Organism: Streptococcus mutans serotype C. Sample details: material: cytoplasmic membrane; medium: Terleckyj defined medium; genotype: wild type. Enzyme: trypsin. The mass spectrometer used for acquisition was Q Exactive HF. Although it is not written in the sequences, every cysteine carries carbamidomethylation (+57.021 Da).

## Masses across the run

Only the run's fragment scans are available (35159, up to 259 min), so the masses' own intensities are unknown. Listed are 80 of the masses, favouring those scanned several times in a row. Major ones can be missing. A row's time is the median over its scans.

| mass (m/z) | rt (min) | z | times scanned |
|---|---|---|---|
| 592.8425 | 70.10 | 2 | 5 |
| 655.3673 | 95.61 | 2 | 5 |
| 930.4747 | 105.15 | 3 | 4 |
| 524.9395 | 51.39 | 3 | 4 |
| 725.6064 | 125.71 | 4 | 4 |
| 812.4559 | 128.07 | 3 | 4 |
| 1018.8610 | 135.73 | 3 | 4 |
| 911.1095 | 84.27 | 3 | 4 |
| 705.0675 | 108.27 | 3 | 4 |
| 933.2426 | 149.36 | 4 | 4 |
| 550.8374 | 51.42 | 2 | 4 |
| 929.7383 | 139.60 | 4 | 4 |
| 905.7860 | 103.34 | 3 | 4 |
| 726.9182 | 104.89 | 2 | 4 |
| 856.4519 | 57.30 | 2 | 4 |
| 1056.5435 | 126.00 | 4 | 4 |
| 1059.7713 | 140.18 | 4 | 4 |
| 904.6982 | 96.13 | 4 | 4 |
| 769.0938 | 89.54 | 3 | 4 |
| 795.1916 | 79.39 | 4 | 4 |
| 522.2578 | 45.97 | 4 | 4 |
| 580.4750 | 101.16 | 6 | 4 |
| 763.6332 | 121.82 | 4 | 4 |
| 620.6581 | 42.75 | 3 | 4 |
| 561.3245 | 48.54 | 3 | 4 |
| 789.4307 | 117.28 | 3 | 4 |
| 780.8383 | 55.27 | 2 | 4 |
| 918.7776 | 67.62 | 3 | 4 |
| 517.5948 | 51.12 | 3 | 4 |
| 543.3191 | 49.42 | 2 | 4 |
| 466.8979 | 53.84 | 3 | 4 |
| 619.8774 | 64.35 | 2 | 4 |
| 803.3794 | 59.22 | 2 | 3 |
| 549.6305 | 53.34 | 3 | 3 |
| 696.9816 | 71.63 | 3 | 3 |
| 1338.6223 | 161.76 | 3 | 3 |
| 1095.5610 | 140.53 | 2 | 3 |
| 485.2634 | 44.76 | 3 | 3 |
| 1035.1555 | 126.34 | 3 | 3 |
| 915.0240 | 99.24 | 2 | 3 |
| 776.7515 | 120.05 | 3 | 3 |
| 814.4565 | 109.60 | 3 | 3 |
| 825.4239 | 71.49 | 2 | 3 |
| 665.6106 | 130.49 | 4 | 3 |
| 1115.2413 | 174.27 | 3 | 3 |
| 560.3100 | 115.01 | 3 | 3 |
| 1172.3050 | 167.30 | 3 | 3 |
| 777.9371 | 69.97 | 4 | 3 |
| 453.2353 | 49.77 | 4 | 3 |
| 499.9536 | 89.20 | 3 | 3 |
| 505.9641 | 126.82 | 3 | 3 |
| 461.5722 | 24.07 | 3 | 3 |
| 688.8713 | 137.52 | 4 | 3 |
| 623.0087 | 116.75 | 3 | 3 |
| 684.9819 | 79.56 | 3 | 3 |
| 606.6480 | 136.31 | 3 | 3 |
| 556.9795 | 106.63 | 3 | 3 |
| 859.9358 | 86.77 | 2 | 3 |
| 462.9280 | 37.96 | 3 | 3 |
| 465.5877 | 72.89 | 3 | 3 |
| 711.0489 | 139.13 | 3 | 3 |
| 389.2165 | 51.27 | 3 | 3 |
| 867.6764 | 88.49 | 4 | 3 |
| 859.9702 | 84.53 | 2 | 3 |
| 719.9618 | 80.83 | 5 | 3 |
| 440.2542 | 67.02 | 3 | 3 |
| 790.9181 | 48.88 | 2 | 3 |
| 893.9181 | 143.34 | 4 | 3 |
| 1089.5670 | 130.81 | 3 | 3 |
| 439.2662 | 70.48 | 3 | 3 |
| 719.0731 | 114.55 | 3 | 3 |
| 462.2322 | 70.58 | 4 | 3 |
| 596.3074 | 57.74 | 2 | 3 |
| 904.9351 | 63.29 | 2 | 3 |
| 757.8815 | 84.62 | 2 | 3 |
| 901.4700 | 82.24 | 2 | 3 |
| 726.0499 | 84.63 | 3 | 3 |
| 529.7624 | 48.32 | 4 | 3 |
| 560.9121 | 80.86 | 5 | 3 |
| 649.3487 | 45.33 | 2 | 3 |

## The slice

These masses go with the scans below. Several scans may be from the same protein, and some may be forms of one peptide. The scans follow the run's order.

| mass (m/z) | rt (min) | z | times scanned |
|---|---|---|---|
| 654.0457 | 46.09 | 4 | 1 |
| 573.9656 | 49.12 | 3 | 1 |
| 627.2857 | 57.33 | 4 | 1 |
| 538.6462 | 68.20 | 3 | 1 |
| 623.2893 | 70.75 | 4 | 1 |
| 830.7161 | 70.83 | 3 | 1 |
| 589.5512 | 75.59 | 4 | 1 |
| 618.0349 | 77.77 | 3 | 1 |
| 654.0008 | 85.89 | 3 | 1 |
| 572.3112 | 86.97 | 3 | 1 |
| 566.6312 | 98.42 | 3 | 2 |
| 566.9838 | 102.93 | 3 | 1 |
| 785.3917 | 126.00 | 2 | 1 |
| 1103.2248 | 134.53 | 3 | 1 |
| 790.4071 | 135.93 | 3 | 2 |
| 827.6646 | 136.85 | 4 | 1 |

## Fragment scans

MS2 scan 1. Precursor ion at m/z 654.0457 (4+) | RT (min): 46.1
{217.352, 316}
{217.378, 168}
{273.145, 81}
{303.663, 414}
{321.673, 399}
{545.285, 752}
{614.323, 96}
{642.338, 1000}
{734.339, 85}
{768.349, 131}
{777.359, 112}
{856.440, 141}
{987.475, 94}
Annotated peaks: y5 (545.285); y5++ (273.145); y6 (642.338); y6++ (321.673); b5 (614.323); b7 (856.440); b14++ (777.359); b14-H2O++ (768.349)
Candidate sequences:
  NRETLIEMHGNNGSMDGDPPAAMR 90%
From: DNA topoisomerase 4 subunit A (parC, Q8DTW6)

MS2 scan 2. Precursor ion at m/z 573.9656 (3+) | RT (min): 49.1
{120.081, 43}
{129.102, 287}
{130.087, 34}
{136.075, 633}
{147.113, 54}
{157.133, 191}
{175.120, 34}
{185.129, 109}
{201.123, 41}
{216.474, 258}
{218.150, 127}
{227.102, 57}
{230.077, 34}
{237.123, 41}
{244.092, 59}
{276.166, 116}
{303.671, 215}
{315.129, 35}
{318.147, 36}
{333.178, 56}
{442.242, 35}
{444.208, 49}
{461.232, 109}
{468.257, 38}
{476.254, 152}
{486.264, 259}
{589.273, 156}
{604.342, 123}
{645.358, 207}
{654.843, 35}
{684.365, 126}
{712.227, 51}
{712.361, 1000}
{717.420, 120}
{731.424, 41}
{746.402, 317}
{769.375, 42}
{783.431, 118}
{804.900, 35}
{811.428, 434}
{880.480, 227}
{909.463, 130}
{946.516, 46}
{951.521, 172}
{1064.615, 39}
Annotated peaks: y1 (147.113); y2 (218.150); y3 (333.178); y4 (461.232); y6 (645.358); y7 (746.402); y8 (909.463); b4 (486.264); b6 (712.361); b7 (811.428); y1-H2O (129.102); y1-NH3 (130.087); y2-NH3 (201.123); y4-NH3 (444.208); b4-H2O (468.257); a6 (684.365); a7 (783.431); internal PE (227.102); internal QD (244.092); internal QDA (315.129); immonium Y (136.075)
Candidate sequences:
  REVTPEVYTAIQDAK 90%
From: Sugar-phosphatase (SMU_718c, Q8DV06)
Probably co-isolated: LANDEDIAYIKAETR/3 at m/z 574.63, with y1 (175.120); b2 (185.129); y2 (276.166); y5 (604.342); y6 (717.420); y8 (951.521); y9 (1064.615)

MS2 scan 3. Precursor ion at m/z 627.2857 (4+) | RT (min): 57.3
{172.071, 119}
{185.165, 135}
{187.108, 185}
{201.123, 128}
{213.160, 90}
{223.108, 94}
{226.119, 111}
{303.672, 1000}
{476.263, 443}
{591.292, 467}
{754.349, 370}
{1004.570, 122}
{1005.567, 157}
Annotated peaks: y4 (476.263); y5 (591.292); y6 (754.349); b2 (187.108); b3-H2O (226.119); internal GN (172.071); internal SI (201.123)
Candidate sequences:
  SVGNVM[Oxidation]GNFHPHGDSSIYDAMVR 60%
  something else 40%
From: DNA topoisomerase 4 subunit A (parC, Q8DTW6), if the peptide is right

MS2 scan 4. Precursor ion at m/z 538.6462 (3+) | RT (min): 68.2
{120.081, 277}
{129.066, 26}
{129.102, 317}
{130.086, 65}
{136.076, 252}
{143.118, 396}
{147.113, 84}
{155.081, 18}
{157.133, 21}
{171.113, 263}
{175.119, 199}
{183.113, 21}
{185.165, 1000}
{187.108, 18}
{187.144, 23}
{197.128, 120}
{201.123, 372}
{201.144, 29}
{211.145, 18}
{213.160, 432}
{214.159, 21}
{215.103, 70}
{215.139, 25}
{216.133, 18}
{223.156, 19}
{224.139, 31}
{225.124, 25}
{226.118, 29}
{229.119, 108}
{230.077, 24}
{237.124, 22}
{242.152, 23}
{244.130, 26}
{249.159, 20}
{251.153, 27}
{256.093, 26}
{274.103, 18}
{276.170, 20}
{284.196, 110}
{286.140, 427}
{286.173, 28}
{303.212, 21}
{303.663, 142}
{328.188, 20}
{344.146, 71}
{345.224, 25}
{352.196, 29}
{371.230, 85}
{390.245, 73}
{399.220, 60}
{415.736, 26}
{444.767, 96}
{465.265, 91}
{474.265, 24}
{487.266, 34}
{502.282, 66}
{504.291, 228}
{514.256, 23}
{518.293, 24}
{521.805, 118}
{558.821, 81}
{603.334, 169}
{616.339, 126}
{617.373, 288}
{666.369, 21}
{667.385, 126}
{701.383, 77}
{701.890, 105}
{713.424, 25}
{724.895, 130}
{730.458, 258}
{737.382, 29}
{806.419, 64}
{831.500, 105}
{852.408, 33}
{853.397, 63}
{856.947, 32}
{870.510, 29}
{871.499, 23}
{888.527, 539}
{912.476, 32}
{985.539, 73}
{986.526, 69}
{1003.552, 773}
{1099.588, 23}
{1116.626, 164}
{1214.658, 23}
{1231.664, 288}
Annotated peaks: y1 (175.119); y2 (303.212); y3 (390.245); y4 (504.291); y5 (617.373); y6 (730.458); y7 (831.500); y8 (888.527); y8++ (444.767); y9 (1003.552); y9++ (502.282); y10 (1116.626); y10++ (558.821); y11 (1231.664); y11++ (616.339); y13++ (701.383); b2 (213.160); b3 (284.196); y4-NH3 (487.266); y4-NH3++ (244.130); y6-NH3 (713.424); y8-H2O (870.510); y8-NH3 (871.499); y9-H2O (985.539); y9-NH3 (986.526); a2 (185.165); internal VA-CO (143.118); internal VA (171.113); internal VD-CO (187.108); internal TL-CO (187.144); internal TL-H2O (197.128); internal DI-CO (201.123); internal VD (215.103); internal TL (215.139); internal SK (216.133); internal DI (229.119); internal DGT-H2O (256.093); internal DGT (274.103); internal AVD (286.140); internal VDI (328.188); internal DID (344.146); y13++ isotope (701.890)
Candidate sequences:
  LVAVDIDGTLLNSKR 99%
From: Sugar-phosphatase (SMU_718c, Q8DV06)

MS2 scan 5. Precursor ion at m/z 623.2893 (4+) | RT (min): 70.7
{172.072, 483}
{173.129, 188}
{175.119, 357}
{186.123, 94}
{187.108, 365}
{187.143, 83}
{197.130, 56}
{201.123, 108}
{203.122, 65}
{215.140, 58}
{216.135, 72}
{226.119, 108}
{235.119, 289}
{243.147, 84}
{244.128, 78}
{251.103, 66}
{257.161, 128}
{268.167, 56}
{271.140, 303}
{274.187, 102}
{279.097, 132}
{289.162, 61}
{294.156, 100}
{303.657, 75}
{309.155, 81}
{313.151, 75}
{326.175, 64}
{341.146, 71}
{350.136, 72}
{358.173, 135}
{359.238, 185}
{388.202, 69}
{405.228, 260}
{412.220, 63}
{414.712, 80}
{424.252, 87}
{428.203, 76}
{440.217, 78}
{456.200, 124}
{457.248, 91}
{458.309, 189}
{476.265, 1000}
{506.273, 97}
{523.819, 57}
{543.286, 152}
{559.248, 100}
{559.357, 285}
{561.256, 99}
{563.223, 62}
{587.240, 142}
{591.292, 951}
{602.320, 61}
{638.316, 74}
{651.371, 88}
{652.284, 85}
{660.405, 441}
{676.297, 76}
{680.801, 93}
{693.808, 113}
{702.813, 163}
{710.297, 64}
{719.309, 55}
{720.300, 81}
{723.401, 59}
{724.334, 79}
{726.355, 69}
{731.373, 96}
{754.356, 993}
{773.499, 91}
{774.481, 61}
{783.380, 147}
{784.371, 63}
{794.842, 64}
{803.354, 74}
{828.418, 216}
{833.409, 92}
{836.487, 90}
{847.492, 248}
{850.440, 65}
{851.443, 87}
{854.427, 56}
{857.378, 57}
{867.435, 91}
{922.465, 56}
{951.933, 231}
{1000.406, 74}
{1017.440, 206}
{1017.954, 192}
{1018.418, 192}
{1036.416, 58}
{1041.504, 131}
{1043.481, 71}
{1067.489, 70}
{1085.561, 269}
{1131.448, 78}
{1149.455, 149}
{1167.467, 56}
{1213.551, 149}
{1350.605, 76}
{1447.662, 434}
Annotated peaks: y1 (175.119); y2 (274.187); y3 (405.228); y4 (476.265); y5 (591.292); y6 (754.356); y7 (867.435); y9 (1041.504); y11 (1213.551); y12 (1350.605); y13 (1447.662); y13++ (724.334); y17++ (951.933); b2 (187.108); b3 (244.128); b4 (358.173); b10 (1043.481); y2-NH3 (257.161); y3-NH3 (388.202); b3-H2O (226.119); b4-NH3 (341.146); b5-NH3 (440.217); b16-H2O++ (803.354); a3 (216.135); internal GN (172.072); internal SI-CO (173.129); internal SI (201.123); internal HP (235.119); internal YD-CO (251.103); internal VGN (271.140); internal YD (279.097); internal YDA (350.136); internal GNFH (456.200)
Candidate sequences:
  SVGNVMGNFHPHGDSSIYDAMVR 99%
From: DNA topoisomerase 4 subunit A (parC, Q8DTW6)

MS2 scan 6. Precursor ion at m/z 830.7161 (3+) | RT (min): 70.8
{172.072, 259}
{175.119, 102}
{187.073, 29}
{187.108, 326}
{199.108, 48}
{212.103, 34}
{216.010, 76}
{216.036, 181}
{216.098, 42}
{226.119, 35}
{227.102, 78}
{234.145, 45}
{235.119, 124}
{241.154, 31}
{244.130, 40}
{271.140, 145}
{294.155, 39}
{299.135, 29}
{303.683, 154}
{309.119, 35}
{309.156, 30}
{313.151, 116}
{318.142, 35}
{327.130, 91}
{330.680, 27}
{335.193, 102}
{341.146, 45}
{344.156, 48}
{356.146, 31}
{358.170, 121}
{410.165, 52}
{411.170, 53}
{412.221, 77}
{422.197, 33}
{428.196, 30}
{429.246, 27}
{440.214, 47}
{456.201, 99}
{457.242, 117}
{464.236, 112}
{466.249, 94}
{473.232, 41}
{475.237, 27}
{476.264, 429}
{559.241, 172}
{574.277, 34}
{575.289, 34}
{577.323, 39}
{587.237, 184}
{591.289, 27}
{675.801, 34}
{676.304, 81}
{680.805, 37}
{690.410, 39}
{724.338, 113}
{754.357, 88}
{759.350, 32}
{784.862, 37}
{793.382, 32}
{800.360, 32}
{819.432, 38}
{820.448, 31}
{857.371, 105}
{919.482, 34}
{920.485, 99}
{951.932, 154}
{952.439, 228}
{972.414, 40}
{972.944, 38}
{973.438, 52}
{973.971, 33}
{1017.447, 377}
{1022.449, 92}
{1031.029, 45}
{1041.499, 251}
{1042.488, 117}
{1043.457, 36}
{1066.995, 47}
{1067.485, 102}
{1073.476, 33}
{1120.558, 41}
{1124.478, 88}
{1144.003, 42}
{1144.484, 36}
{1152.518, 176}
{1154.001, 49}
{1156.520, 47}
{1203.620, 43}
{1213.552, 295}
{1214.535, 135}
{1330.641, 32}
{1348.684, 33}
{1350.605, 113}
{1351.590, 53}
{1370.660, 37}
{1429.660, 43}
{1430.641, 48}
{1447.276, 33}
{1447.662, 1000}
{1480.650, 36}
Same neutral mass as scan 5, in a different charge state and at about the same time. Shared peaks include scan 5's y5, y6, y9, y11, y12, y13, y13++ and y17++.
Annotated peaks: y1 (175.119); y4 (476.264); y5 (591.289); y6 (754.357); y9 (1041.499); y10 (1156.520); y11 (1213.552); y12 (1350.605); y12++ (675.801); y13 (1447.662); y13++ (724.338); y17++ (951.932); y18++ (1017.447); y19++ (1066.995); y21++ (1152.518); b2 (187.108); b3 (244.130); b4 (358.170); b5 (457.242); b8 (759.350); b10 (1043.457); y13-H2O (1429.660); y13-NH3 (1430.641); y21-NH3++ (1144.003); b3-H2O (226.119); b4-NH3 (341.146); b5-NH3 (440.214); a5 (429.246); internal GN (172.072); internal DA (187.073); internal HP (235.119); internal VGN (271.140); internal GNFH (456.201); y17++ isotope (952.439)
Candidate sequences:
  SVGNVMGNFHPHGDSSIYDAMVR 99%
From: DNA topoisomerase 4 subunit A (parC, Q8DTW6)

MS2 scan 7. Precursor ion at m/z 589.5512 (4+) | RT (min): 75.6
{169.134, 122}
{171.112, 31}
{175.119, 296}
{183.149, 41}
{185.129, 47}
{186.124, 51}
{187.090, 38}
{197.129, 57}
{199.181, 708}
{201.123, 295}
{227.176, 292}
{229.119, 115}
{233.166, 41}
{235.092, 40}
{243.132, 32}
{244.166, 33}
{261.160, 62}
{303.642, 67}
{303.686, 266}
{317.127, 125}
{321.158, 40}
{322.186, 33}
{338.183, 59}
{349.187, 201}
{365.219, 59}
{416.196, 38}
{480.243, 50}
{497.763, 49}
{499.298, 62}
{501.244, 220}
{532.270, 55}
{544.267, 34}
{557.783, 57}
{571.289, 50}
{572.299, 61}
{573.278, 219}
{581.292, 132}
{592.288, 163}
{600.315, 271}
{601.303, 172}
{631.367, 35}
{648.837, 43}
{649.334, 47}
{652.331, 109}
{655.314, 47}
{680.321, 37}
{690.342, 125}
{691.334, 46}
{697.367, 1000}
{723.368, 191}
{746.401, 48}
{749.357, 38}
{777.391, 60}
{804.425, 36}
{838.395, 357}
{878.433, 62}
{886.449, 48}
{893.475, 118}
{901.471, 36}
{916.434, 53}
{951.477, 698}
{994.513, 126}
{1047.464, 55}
Annotated peaks: y1 (175.119); y2 (338.183); y3 (501.244); y4 (600.315); y5 (697.367); y5++ (349.187); b2 (229.119); b10++ (557.783); b11++ (601.303); b16++ (878.433); y2-NH3 (321.158); b11-H2O++ (592.288); b12-H2O++ (648.837); a2 (201.123); b12-H2O++ isotope (649.334)
Candidate sequences:
  DIGKYTVHEASLVNMPVYYR 90%
From: Sugar-phosphatase (SMU_718c, Q8DV06)

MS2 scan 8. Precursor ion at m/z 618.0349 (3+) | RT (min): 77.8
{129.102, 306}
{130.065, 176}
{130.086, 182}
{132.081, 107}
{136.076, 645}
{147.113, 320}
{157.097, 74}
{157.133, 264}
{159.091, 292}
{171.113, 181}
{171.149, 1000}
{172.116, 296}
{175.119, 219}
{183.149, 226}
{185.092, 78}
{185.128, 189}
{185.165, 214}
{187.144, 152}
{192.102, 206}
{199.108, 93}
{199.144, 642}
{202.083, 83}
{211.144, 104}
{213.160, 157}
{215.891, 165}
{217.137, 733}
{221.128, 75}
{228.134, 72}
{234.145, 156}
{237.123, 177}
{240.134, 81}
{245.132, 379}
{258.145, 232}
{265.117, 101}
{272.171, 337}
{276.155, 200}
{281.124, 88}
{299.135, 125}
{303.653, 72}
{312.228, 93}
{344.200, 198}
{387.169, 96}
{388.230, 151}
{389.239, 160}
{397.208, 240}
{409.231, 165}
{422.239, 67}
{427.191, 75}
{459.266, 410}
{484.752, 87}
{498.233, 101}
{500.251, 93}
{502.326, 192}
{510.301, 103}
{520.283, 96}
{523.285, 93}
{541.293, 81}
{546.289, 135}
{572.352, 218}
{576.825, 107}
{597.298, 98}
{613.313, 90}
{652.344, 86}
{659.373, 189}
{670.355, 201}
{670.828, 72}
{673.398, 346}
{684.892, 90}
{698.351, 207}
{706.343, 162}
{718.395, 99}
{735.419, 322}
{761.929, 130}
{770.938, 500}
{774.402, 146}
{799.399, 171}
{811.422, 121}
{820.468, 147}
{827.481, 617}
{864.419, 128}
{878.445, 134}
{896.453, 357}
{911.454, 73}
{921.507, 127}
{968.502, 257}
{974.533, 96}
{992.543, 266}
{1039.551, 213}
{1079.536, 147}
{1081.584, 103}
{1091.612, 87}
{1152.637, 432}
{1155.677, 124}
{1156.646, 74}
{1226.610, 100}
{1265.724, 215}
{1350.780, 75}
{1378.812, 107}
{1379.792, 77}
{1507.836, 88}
Annotated peaks: y1 (147.113); y2 (276.155); y3 (389.239); y4 (502.326); y6 (718.395); y13++ (684.892); y14++ (735.419); y15++ (770.938); y16++ (827.481); b2 (199.144); b3 (312.228); b14 (1350.780); y1-H2O (129.102); y1-NH3 (130.086); y2-H2O (258.145); y15-H2O++ (761.929); a2 (171.149); internal AGV (228.134)
Candidate sequences:
  VVIATGRPIAGVTDLLEK 99%
From: Sugar-phosphatase (SMU_718c, Q8DV06)
Probably co-isolated: MIVLNSPSNPTGMIYSK/3 at m/z 617.98, with y2 (234.145); b2 (245.132); b3 (344.200); y3 (397.208); y6 (698.351); y7 (799.399); y8 (896.453)

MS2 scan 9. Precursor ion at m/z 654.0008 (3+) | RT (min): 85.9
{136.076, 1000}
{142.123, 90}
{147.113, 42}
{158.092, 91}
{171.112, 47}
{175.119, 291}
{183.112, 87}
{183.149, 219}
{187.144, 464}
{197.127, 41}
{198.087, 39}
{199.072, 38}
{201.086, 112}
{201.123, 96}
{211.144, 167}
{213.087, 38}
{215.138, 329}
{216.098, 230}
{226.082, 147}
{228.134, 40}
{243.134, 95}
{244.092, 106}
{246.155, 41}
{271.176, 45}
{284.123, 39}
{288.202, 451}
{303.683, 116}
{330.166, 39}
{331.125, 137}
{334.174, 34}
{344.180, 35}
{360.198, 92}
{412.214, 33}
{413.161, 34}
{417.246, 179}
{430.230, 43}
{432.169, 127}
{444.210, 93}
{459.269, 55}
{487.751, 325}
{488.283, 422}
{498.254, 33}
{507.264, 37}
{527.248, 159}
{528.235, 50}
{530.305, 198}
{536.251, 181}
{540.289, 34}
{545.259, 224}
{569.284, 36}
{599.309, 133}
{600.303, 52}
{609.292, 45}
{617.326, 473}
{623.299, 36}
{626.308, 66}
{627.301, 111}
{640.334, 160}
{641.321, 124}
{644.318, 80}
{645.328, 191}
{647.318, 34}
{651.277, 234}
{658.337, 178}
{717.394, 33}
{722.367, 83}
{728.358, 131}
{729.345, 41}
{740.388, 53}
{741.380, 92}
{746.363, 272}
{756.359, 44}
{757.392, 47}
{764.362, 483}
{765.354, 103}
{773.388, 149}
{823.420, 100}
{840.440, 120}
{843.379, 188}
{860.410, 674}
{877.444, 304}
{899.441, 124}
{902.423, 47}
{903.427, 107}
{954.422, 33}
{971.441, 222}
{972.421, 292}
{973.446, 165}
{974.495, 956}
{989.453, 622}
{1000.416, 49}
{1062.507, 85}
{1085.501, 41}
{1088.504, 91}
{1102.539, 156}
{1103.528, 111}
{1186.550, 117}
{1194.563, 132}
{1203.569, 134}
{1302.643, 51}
Annotated peaks: y1 (175.119); y2 (288.202); y3 (417.246); y4 (488.283); y5 (617.326); y6 (746.363); y7 (860.410); y8 (989.453); y9 (1102.539); y11 (1302.643); b2 (215.138); b4 (430.230); b5 (545.259); b6 (658.337); y1-NH3 (158.092); y2-NH3 (271.176); y5-H2O (599.309); y5-NH3 (600.303); y6-H2O (728.358); y6-NH3 (729.345); y7-NH3 (843.379); y8-H2O (971.441); y8-NH3 (972.421); y9-NH3 (1085.501); y10-NH3 (1186.550); b2-H2O (197.127); b4-H2O (412.214); b5-H2O (527.248); b5-NH3 (528.235); b6-H2O (640.334); b6-NH3 (641.321); b7-NH3 (740.388); b8-H2O (840.440); a2 (187.144); internal VT-H2O (183.112); internal TN-H2O (198.087); internal EA (201.086); internal VT (201.123); internal TN (216.098); internal EN-H2O (226.082); internal LE (243.134); internal EN (244.092); internal TDI (330.166); internal NTD (331.125); internal TLE (344.180); internal TNTD (432.169); internal NTDI (444.210)
Candidate sequences:
  LTNTDIVTLENEEAELR 99%
From: DNA topoisomerase 4 subunit A (parC, Q8DTW6)

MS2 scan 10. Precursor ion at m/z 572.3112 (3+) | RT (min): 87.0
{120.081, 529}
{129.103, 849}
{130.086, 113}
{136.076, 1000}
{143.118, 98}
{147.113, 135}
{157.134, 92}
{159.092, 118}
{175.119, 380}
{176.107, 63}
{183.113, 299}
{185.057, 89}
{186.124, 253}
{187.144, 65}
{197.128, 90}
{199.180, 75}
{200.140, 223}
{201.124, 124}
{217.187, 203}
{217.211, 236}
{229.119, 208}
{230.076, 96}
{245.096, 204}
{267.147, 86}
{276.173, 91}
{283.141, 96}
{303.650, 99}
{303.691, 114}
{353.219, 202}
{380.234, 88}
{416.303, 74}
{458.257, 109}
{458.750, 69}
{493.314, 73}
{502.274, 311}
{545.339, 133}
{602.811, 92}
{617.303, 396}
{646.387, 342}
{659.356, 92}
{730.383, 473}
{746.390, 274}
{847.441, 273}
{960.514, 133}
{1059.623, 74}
Annotated peaks: y1 (175.119); y5 (659.356); y6 (746.390); y7 (847.441); y8 (960.514); y10++ (602.811); b3-H2O (267.147); b4-H2O (380.234); b5-H2O (493.314); a2 (200.140); immonium Y (136.076)
Candidate sequences:
  QVGIIPM[Oxidation]LTSYIAHR 90%
From: DNA topoisomerase 4 subunit A (parC, Q8DTW6)

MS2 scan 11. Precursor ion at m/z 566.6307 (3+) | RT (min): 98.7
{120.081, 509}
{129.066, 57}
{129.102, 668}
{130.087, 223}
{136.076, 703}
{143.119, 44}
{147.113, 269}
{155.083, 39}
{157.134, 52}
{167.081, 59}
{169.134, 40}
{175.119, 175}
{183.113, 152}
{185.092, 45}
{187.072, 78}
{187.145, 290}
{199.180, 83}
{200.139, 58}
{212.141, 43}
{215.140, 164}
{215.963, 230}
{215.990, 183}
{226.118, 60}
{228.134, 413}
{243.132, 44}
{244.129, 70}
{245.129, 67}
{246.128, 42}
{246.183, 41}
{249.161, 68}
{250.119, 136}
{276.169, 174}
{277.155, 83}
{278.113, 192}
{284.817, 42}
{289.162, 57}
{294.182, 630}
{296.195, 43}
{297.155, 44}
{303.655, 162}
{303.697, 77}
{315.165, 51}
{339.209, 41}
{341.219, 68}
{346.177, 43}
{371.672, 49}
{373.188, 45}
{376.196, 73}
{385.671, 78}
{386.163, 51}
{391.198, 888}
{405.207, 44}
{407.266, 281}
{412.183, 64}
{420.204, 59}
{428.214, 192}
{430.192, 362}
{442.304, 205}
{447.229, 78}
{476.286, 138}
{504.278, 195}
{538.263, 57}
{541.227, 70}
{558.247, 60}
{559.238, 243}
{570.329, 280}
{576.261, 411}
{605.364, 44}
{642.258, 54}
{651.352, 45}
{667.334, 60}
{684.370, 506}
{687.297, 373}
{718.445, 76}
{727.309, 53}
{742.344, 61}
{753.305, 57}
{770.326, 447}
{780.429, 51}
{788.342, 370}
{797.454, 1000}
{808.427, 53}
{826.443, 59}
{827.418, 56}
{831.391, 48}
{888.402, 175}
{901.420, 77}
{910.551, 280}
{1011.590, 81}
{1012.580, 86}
Annotated peaks: y1 (147.113); y2 (294.182); y3 (407.266); y4 (570.329); y5 (684.370); y6 (797.454); y7 (910.551); y8 (1011.590); b2 (244.129); b3 (315.165); b4 (430.192); b5 (559.238); b6 (687.297); b7 (788.342); b8 (901.420); y1-H2O (129.102); y1-NH3 (130.087); y2-H2O (276.169); y2-NH3 (277.155); y6-NH3 (780.429); b2-H2O (226.118); b3-H2O (297.155); b4-H2O (412.183); b5-H2O (541.227); b7-H2O (770.326); b7-H2O++ (385.671); b7-NH3++ (386.163); internal DA (187.072); internal TI-CO (187.145); internal LN-CO (200.139); internal TI (215.140); internal LN (228.134); internal NY-CO (250.119); internal NY (278.113); internal ILN (341.219); internal LNY (391.198); internal ILNY (504.278); internal NYLF (538.263); immonium F (120.081); immonium Y (136.076)
Candidate sequences:
  KDADEQTILNYLFK 99%
From: DNA topoisomerase 4 subunit A (parC, Q8DTW6)
Probably co-isolated: LGMASDLYEIYPVVK/3 at m/z 566.63, with y2 (246.183); b4 (373.188); y4 (442.304); y5 (605.364); y6 (718.445)

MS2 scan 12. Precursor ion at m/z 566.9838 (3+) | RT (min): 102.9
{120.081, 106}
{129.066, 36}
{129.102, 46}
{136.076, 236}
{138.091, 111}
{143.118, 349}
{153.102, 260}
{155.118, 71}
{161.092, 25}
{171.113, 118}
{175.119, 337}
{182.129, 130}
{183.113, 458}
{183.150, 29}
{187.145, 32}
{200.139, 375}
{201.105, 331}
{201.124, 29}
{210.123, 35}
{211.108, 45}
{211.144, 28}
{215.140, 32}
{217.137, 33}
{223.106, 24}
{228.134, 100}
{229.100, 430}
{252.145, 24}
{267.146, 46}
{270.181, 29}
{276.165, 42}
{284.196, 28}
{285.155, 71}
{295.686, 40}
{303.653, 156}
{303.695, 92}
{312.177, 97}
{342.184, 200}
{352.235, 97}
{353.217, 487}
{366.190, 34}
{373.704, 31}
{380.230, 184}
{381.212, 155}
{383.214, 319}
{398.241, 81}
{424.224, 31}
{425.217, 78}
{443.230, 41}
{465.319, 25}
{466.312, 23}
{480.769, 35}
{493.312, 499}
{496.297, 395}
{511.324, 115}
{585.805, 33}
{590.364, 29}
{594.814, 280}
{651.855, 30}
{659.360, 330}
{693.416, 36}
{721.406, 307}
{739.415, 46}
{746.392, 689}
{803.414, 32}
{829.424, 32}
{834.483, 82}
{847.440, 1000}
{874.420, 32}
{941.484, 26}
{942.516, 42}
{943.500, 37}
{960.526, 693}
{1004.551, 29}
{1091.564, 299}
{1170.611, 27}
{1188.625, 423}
Against scan 10, the neutral mass is about 15.98 Da lighter. Recurring here: scan 10's y1, y5, y6, y7 and y8. Moved by the same mass, divided by the ion's charge: that scan's y10++ to 594.814.
Annotated peaks: y1 (175.119); y2 (312.177); y3 (383.214); y4 (496.297); y5 (659.360); y6 (746.392); y6++ (373.704); y7 (847.440); y7++ (424.224); y8 (960.526); y8++ (480.769); y9 (1091.564); y10 (1188.625); y10++ (594.814); b2 (228.134); b3 (285.155); b4 (398.241); b5 (511.324); b7 (739.415); y3-NH3 (366.190); y7-H2O (829.424); y8-H2O (942.516); y8-NH3 (943.500); y10-H2O (1170.611); y10-H2O++ (585.805); b2-H2O (210.123); b2-NH3 (211.108); b3-H2O (267.146); b4-H2O (380.230); b4-NH3 (381.212); b5-H2O (493.312); b6-H2O (590.364); b7-H2O (721.406); b8-H2O (834.483); a2 (200.139); internal GI-CO (143.118); internal GI (171.113); internal IP-CO (183.150); internal LT-CO (187.145); internal PM-CO (201.105); internal IP (211.144); internal LT (215.140); internal PM (229.100); internal VGI (270.181); internal GII (284.196); internal IPM (342.184); internal PMLT (443.230); immonium Y (136.076)
Candidate sequences:
  QVGIIPMLTSYIAHR 99%
From: DNA topoisomerase 4 subunit A (parC, Q8DTW6)

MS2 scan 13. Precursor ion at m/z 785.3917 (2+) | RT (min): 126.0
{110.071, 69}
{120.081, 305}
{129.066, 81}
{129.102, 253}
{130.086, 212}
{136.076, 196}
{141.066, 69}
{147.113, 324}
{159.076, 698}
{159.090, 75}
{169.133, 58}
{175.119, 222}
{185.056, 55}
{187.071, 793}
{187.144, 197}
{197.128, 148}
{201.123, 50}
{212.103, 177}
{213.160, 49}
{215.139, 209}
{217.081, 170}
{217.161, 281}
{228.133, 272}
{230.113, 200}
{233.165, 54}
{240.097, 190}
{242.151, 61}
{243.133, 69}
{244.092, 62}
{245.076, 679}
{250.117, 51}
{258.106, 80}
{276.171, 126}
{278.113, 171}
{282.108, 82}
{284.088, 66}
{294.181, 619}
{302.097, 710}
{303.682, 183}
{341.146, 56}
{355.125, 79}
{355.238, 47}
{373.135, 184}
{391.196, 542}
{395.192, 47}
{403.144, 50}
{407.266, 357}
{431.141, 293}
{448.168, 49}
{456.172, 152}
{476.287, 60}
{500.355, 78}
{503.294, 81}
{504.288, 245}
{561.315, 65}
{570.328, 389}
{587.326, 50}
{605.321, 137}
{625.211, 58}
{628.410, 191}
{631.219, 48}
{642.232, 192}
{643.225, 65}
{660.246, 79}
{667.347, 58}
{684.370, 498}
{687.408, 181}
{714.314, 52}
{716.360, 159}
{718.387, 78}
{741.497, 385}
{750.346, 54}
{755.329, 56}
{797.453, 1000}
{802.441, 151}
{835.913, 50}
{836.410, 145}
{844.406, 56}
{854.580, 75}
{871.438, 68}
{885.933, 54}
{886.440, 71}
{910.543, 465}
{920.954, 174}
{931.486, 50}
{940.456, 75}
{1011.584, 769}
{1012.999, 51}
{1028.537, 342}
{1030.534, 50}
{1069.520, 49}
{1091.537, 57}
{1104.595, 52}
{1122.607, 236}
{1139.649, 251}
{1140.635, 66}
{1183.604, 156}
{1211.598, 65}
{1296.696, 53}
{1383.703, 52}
Against scan 11, the neutral mass is about 128.10 Da lighter. Shared peaks include that scan's y1, y2, y3, y4, y5, y6, y7 and y8. Shifted by that mass: scan 11's b4 to 302.097 (b3 here), b5 to 431.141 (b4 here), b7 to 660.246 (b6 here).
Annotated peaks: y1 (147.113); y2 (294.181); y3 (407.266); y4 (570.328); y5 (684.370); y6 (797.453); y7 (910.543); y8 (1011.584); y9 (1139.649); y11 (1383.703); b2 (187.071); b3 (302.097); b4 (431.141); b6 (660.246); y1-H2O (129.102); y1-NH3 (130.086); y2-H2O (276.171); y5-NH3 (667.347); y9-NH3 (1122.607); y9-H2O++ (561.315); b3-H2O (284.088); b6-H2O (642.232); b6-NH3 (643.225); a2 (159.076); a4 (403.144); internal TI-CO (187.144); internal TI-H2O (197.128); internal QT-H2O (212.103); internal TI (215.139); internal DE-CO (217.081); internal LN (228.133); internal QT (230.113); internal EQ-H2O (240.097); internal DE (245.076); internal NY-CO (250.117); internal EQ (258.106); internal NY (278.113); internal DEQ-H2O (355.125); internal DEQ (373.135); internal LNY (391.196); immonium F (120.081); immonium Y (136.076)
Candidate sequences:
  DADEQTILNYLFK 99%
From: DNA topoisomerase 4 subunit A (parC, Q8DTW6)

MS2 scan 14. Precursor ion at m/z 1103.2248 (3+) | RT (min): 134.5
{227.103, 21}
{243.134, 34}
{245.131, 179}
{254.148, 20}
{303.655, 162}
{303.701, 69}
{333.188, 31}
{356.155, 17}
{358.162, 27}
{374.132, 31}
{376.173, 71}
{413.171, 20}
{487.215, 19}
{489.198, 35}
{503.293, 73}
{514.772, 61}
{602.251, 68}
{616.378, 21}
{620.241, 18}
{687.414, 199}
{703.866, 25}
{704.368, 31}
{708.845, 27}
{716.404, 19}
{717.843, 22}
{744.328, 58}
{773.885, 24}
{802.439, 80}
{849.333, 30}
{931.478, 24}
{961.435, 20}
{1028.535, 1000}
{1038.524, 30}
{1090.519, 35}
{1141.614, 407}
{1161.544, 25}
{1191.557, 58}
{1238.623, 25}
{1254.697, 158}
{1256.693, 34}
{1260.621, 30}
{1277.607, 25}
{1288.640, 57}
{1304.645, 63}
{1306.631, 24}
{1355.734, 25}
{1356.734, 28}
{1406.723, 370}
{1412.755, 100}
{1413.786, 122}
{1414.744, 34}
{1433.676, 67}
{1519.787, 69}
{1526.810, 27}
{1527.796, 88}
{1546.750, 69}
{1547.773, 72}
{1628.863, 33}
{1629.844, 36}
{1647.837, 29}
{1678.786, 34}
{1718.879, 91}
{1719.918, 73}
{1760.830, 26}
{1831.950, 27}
Annotated peaks: y8 (1038.524); y10 (1238.623); y12 (1406.723); y12++ (703.866); y13 (1519.787); y14 (1647.837); y15 (1718.879); y16 (1831.950); b2 (245.131); b3 (376.173); y14-H2O (1629.844); b3-H2O (358.162); y12++ isotope (704.368)
Candidate sequences:
  IMMIDEPEM[Oxidation]LDAAIAQLPASLYEHYTVVK 90%
From: Sugar-phosphatase (SMU_718c, Q8DV06)
Probably co-isolated: VGSNDNFDKLTIEIMTNGTIIPEDALGLSAR/3 at m/z 1102.23, with y3 (333.188); y5 (503.293); y6 (616.378); y7 (687.414); y8 (802.439); b8 (849.333); y9 (931.478); y10 (1028.535); y11 (1141.614); b11 (1191.557); y12 (1254.697); b12 (1304.645); b13 (1433.676); y15 (1526.810)

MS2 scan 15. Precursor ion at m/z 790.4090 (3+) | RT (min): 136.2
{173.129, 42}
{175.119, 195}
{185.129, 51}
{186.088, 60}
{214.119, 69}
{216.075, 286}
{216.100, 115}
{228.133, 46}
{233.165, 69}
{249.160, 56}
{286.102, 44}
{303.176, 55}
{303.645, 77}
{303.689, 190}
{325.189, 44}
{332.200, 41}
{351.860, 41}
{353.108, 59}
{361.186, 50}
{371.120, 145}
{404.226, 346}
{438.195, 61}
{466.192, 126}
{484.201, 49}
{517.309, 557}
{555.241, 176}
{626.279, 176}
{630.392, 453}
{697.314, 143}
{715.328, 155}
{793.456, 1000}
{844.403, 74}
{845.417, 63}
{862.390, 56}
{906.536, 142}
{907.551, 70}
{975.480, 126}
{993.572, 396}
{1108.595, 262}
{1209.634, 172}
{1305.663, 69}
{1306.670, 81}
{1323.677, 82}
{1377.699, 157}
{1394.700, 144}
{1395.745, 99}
Annotated peaks: y1 (175.119); y2 (303.176); y3 (404.226); y4 (517.309); y5 (630.392); y6 (793.456); y7 (906.536); y8 (993.572); y9 (1108.595); y10 (1209.634); y11 (1323.677); y12 (1394.700); b8 (715.328); b9 (862.390); b10 (975.480); y11-H2O (1305.663); y11-NH3 (1306.670); y12-NH3 (1377.699); b4-H2O (371.120); b5-H2O (484.201); b6-H2O (555.241); b7-H2O (626.279); b8-H2O (697.314); internal LA (185.129); internal AN (186.088); internal AAA (214.119); internal AAAF (361.186)
Candidate sequences:
  EGDSLAAAFIANTDSIYILTQR 90%
From: a variant or close relative of DNA topoisomerase 4 subunit A (parC, Q8DTW6)

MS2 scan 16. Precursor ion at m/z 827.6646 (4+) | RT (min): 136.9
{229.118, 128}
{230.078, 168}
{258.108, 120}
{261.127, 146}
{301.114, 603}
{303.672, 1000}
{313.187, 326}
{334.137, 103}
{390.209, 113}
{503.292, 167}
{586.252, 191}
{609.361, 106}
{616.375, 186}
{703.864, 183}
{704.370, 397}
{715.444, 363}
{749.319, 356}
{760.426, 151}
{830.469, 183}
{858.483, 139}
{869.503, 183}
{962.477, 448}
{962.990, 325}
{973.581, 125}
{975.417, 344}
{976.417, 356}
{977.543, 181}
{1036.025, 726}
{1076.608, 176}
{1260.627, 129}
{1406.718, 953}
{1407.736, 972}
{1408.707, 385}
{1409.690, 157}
Annotated peaks: y5 (609.361); y12 (1406.718); y12++ (703.864); y13++ (760.426); b2 (261.127); b6 (749.319); b8 (975.417); internal DAA (258.108); internal IAQ (313.187); internal PEMLD (586.252); b8 isotope (976.417)
Candidate sequences:
  IM[Oxidation]MIDEPEMLDAAIAQLPASLYEHYTVVK 55%
  IMM[Oxidation]IDEPEMLDAAIAQLPASLYEHYTVVK 5%
  something else 40%
The site of the modification is ambiguous.
From: Sugar-phosphatase (SMU_718c, Q8DV06), if the peptide is right

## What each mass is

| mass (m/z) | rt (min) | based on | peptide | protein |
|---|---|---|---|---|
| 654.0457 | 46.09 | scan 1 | NRETLIEMHGNNGSMDGDPPAAMR | parC |
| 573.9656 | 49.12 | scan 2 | REVTPEVYTAIQDAK | Sugar-phosphatase (Q8DV06) |
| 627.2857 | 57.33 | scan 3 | SVGNVM[Oxidation]GNFHPHGDSSIYDAMVR (uncertain) | parC, if the peptide is right |
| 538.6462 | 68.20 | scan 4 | LVAVDIDGTLLNSKR | Sugar-phosphatase (Q8DV06) |
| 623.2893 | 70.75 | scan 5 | SVGNVMGNFHPHGDSSIYDAMVR | parC |
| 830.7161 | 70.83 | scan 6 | SVGNVMGNFHPHGDSSIYDAMVR | parC |
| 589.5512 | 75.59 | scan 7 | DIGKYTVHEASLVNMPVYYR | Sugar-phosphatase (Q8DV06) |
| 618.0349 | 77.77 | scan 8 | VVIATGRPIAGVTDLLEK | Sugar-phosphatase (Q8DV06) |
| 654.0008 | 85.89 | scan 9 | LTNTDIVTLENEEAELR | parC |
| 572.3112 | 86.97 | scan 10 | QVGIIPM[Oxidation]LTSYIAHR | parC |
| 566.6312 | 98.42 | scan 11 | KDADEQTILNYLFK | parC |
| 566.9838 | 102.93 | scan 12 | QVGIIPMLTSYIAHR | parC |
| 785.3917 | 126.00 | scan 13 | DADEQTILNYLFK | parC |
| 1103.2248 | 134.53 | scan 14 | IMMIDEPEM[Oxidation]LDAAIAQLPASLYEHYTVVK | Sugar-phosphatase (Q8DV06) |
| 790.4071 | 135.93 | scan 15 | EGDSLAAAFIANTDSIYILTQR | a variant or close relative of parC |
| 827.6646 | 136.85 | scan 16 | IM[Oxidation]MIDEPEMLDAAIAQLPASLYEHYTVVK (uncertain) | Sugar-phosphatase (Q8DV06), if the peptide is right |

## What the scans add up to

- Scans 1, 5, 6, 9, 10, 11, 12, 13 and 15: 7 peptides of DNA topoisomerase 4 subunit A (parC, Q8DTW6) or of its close relatives. Scan 3 may belong here too.
- Scans 2, 4, 7, 8 and 14: 5 peptides of Sugar-phosphatase (SMU_718c, Q8DV06). These scans cover residues 5-33, 39-56, 121-140 and 153-181 of its 269 residues. Scan 16 may belong here too.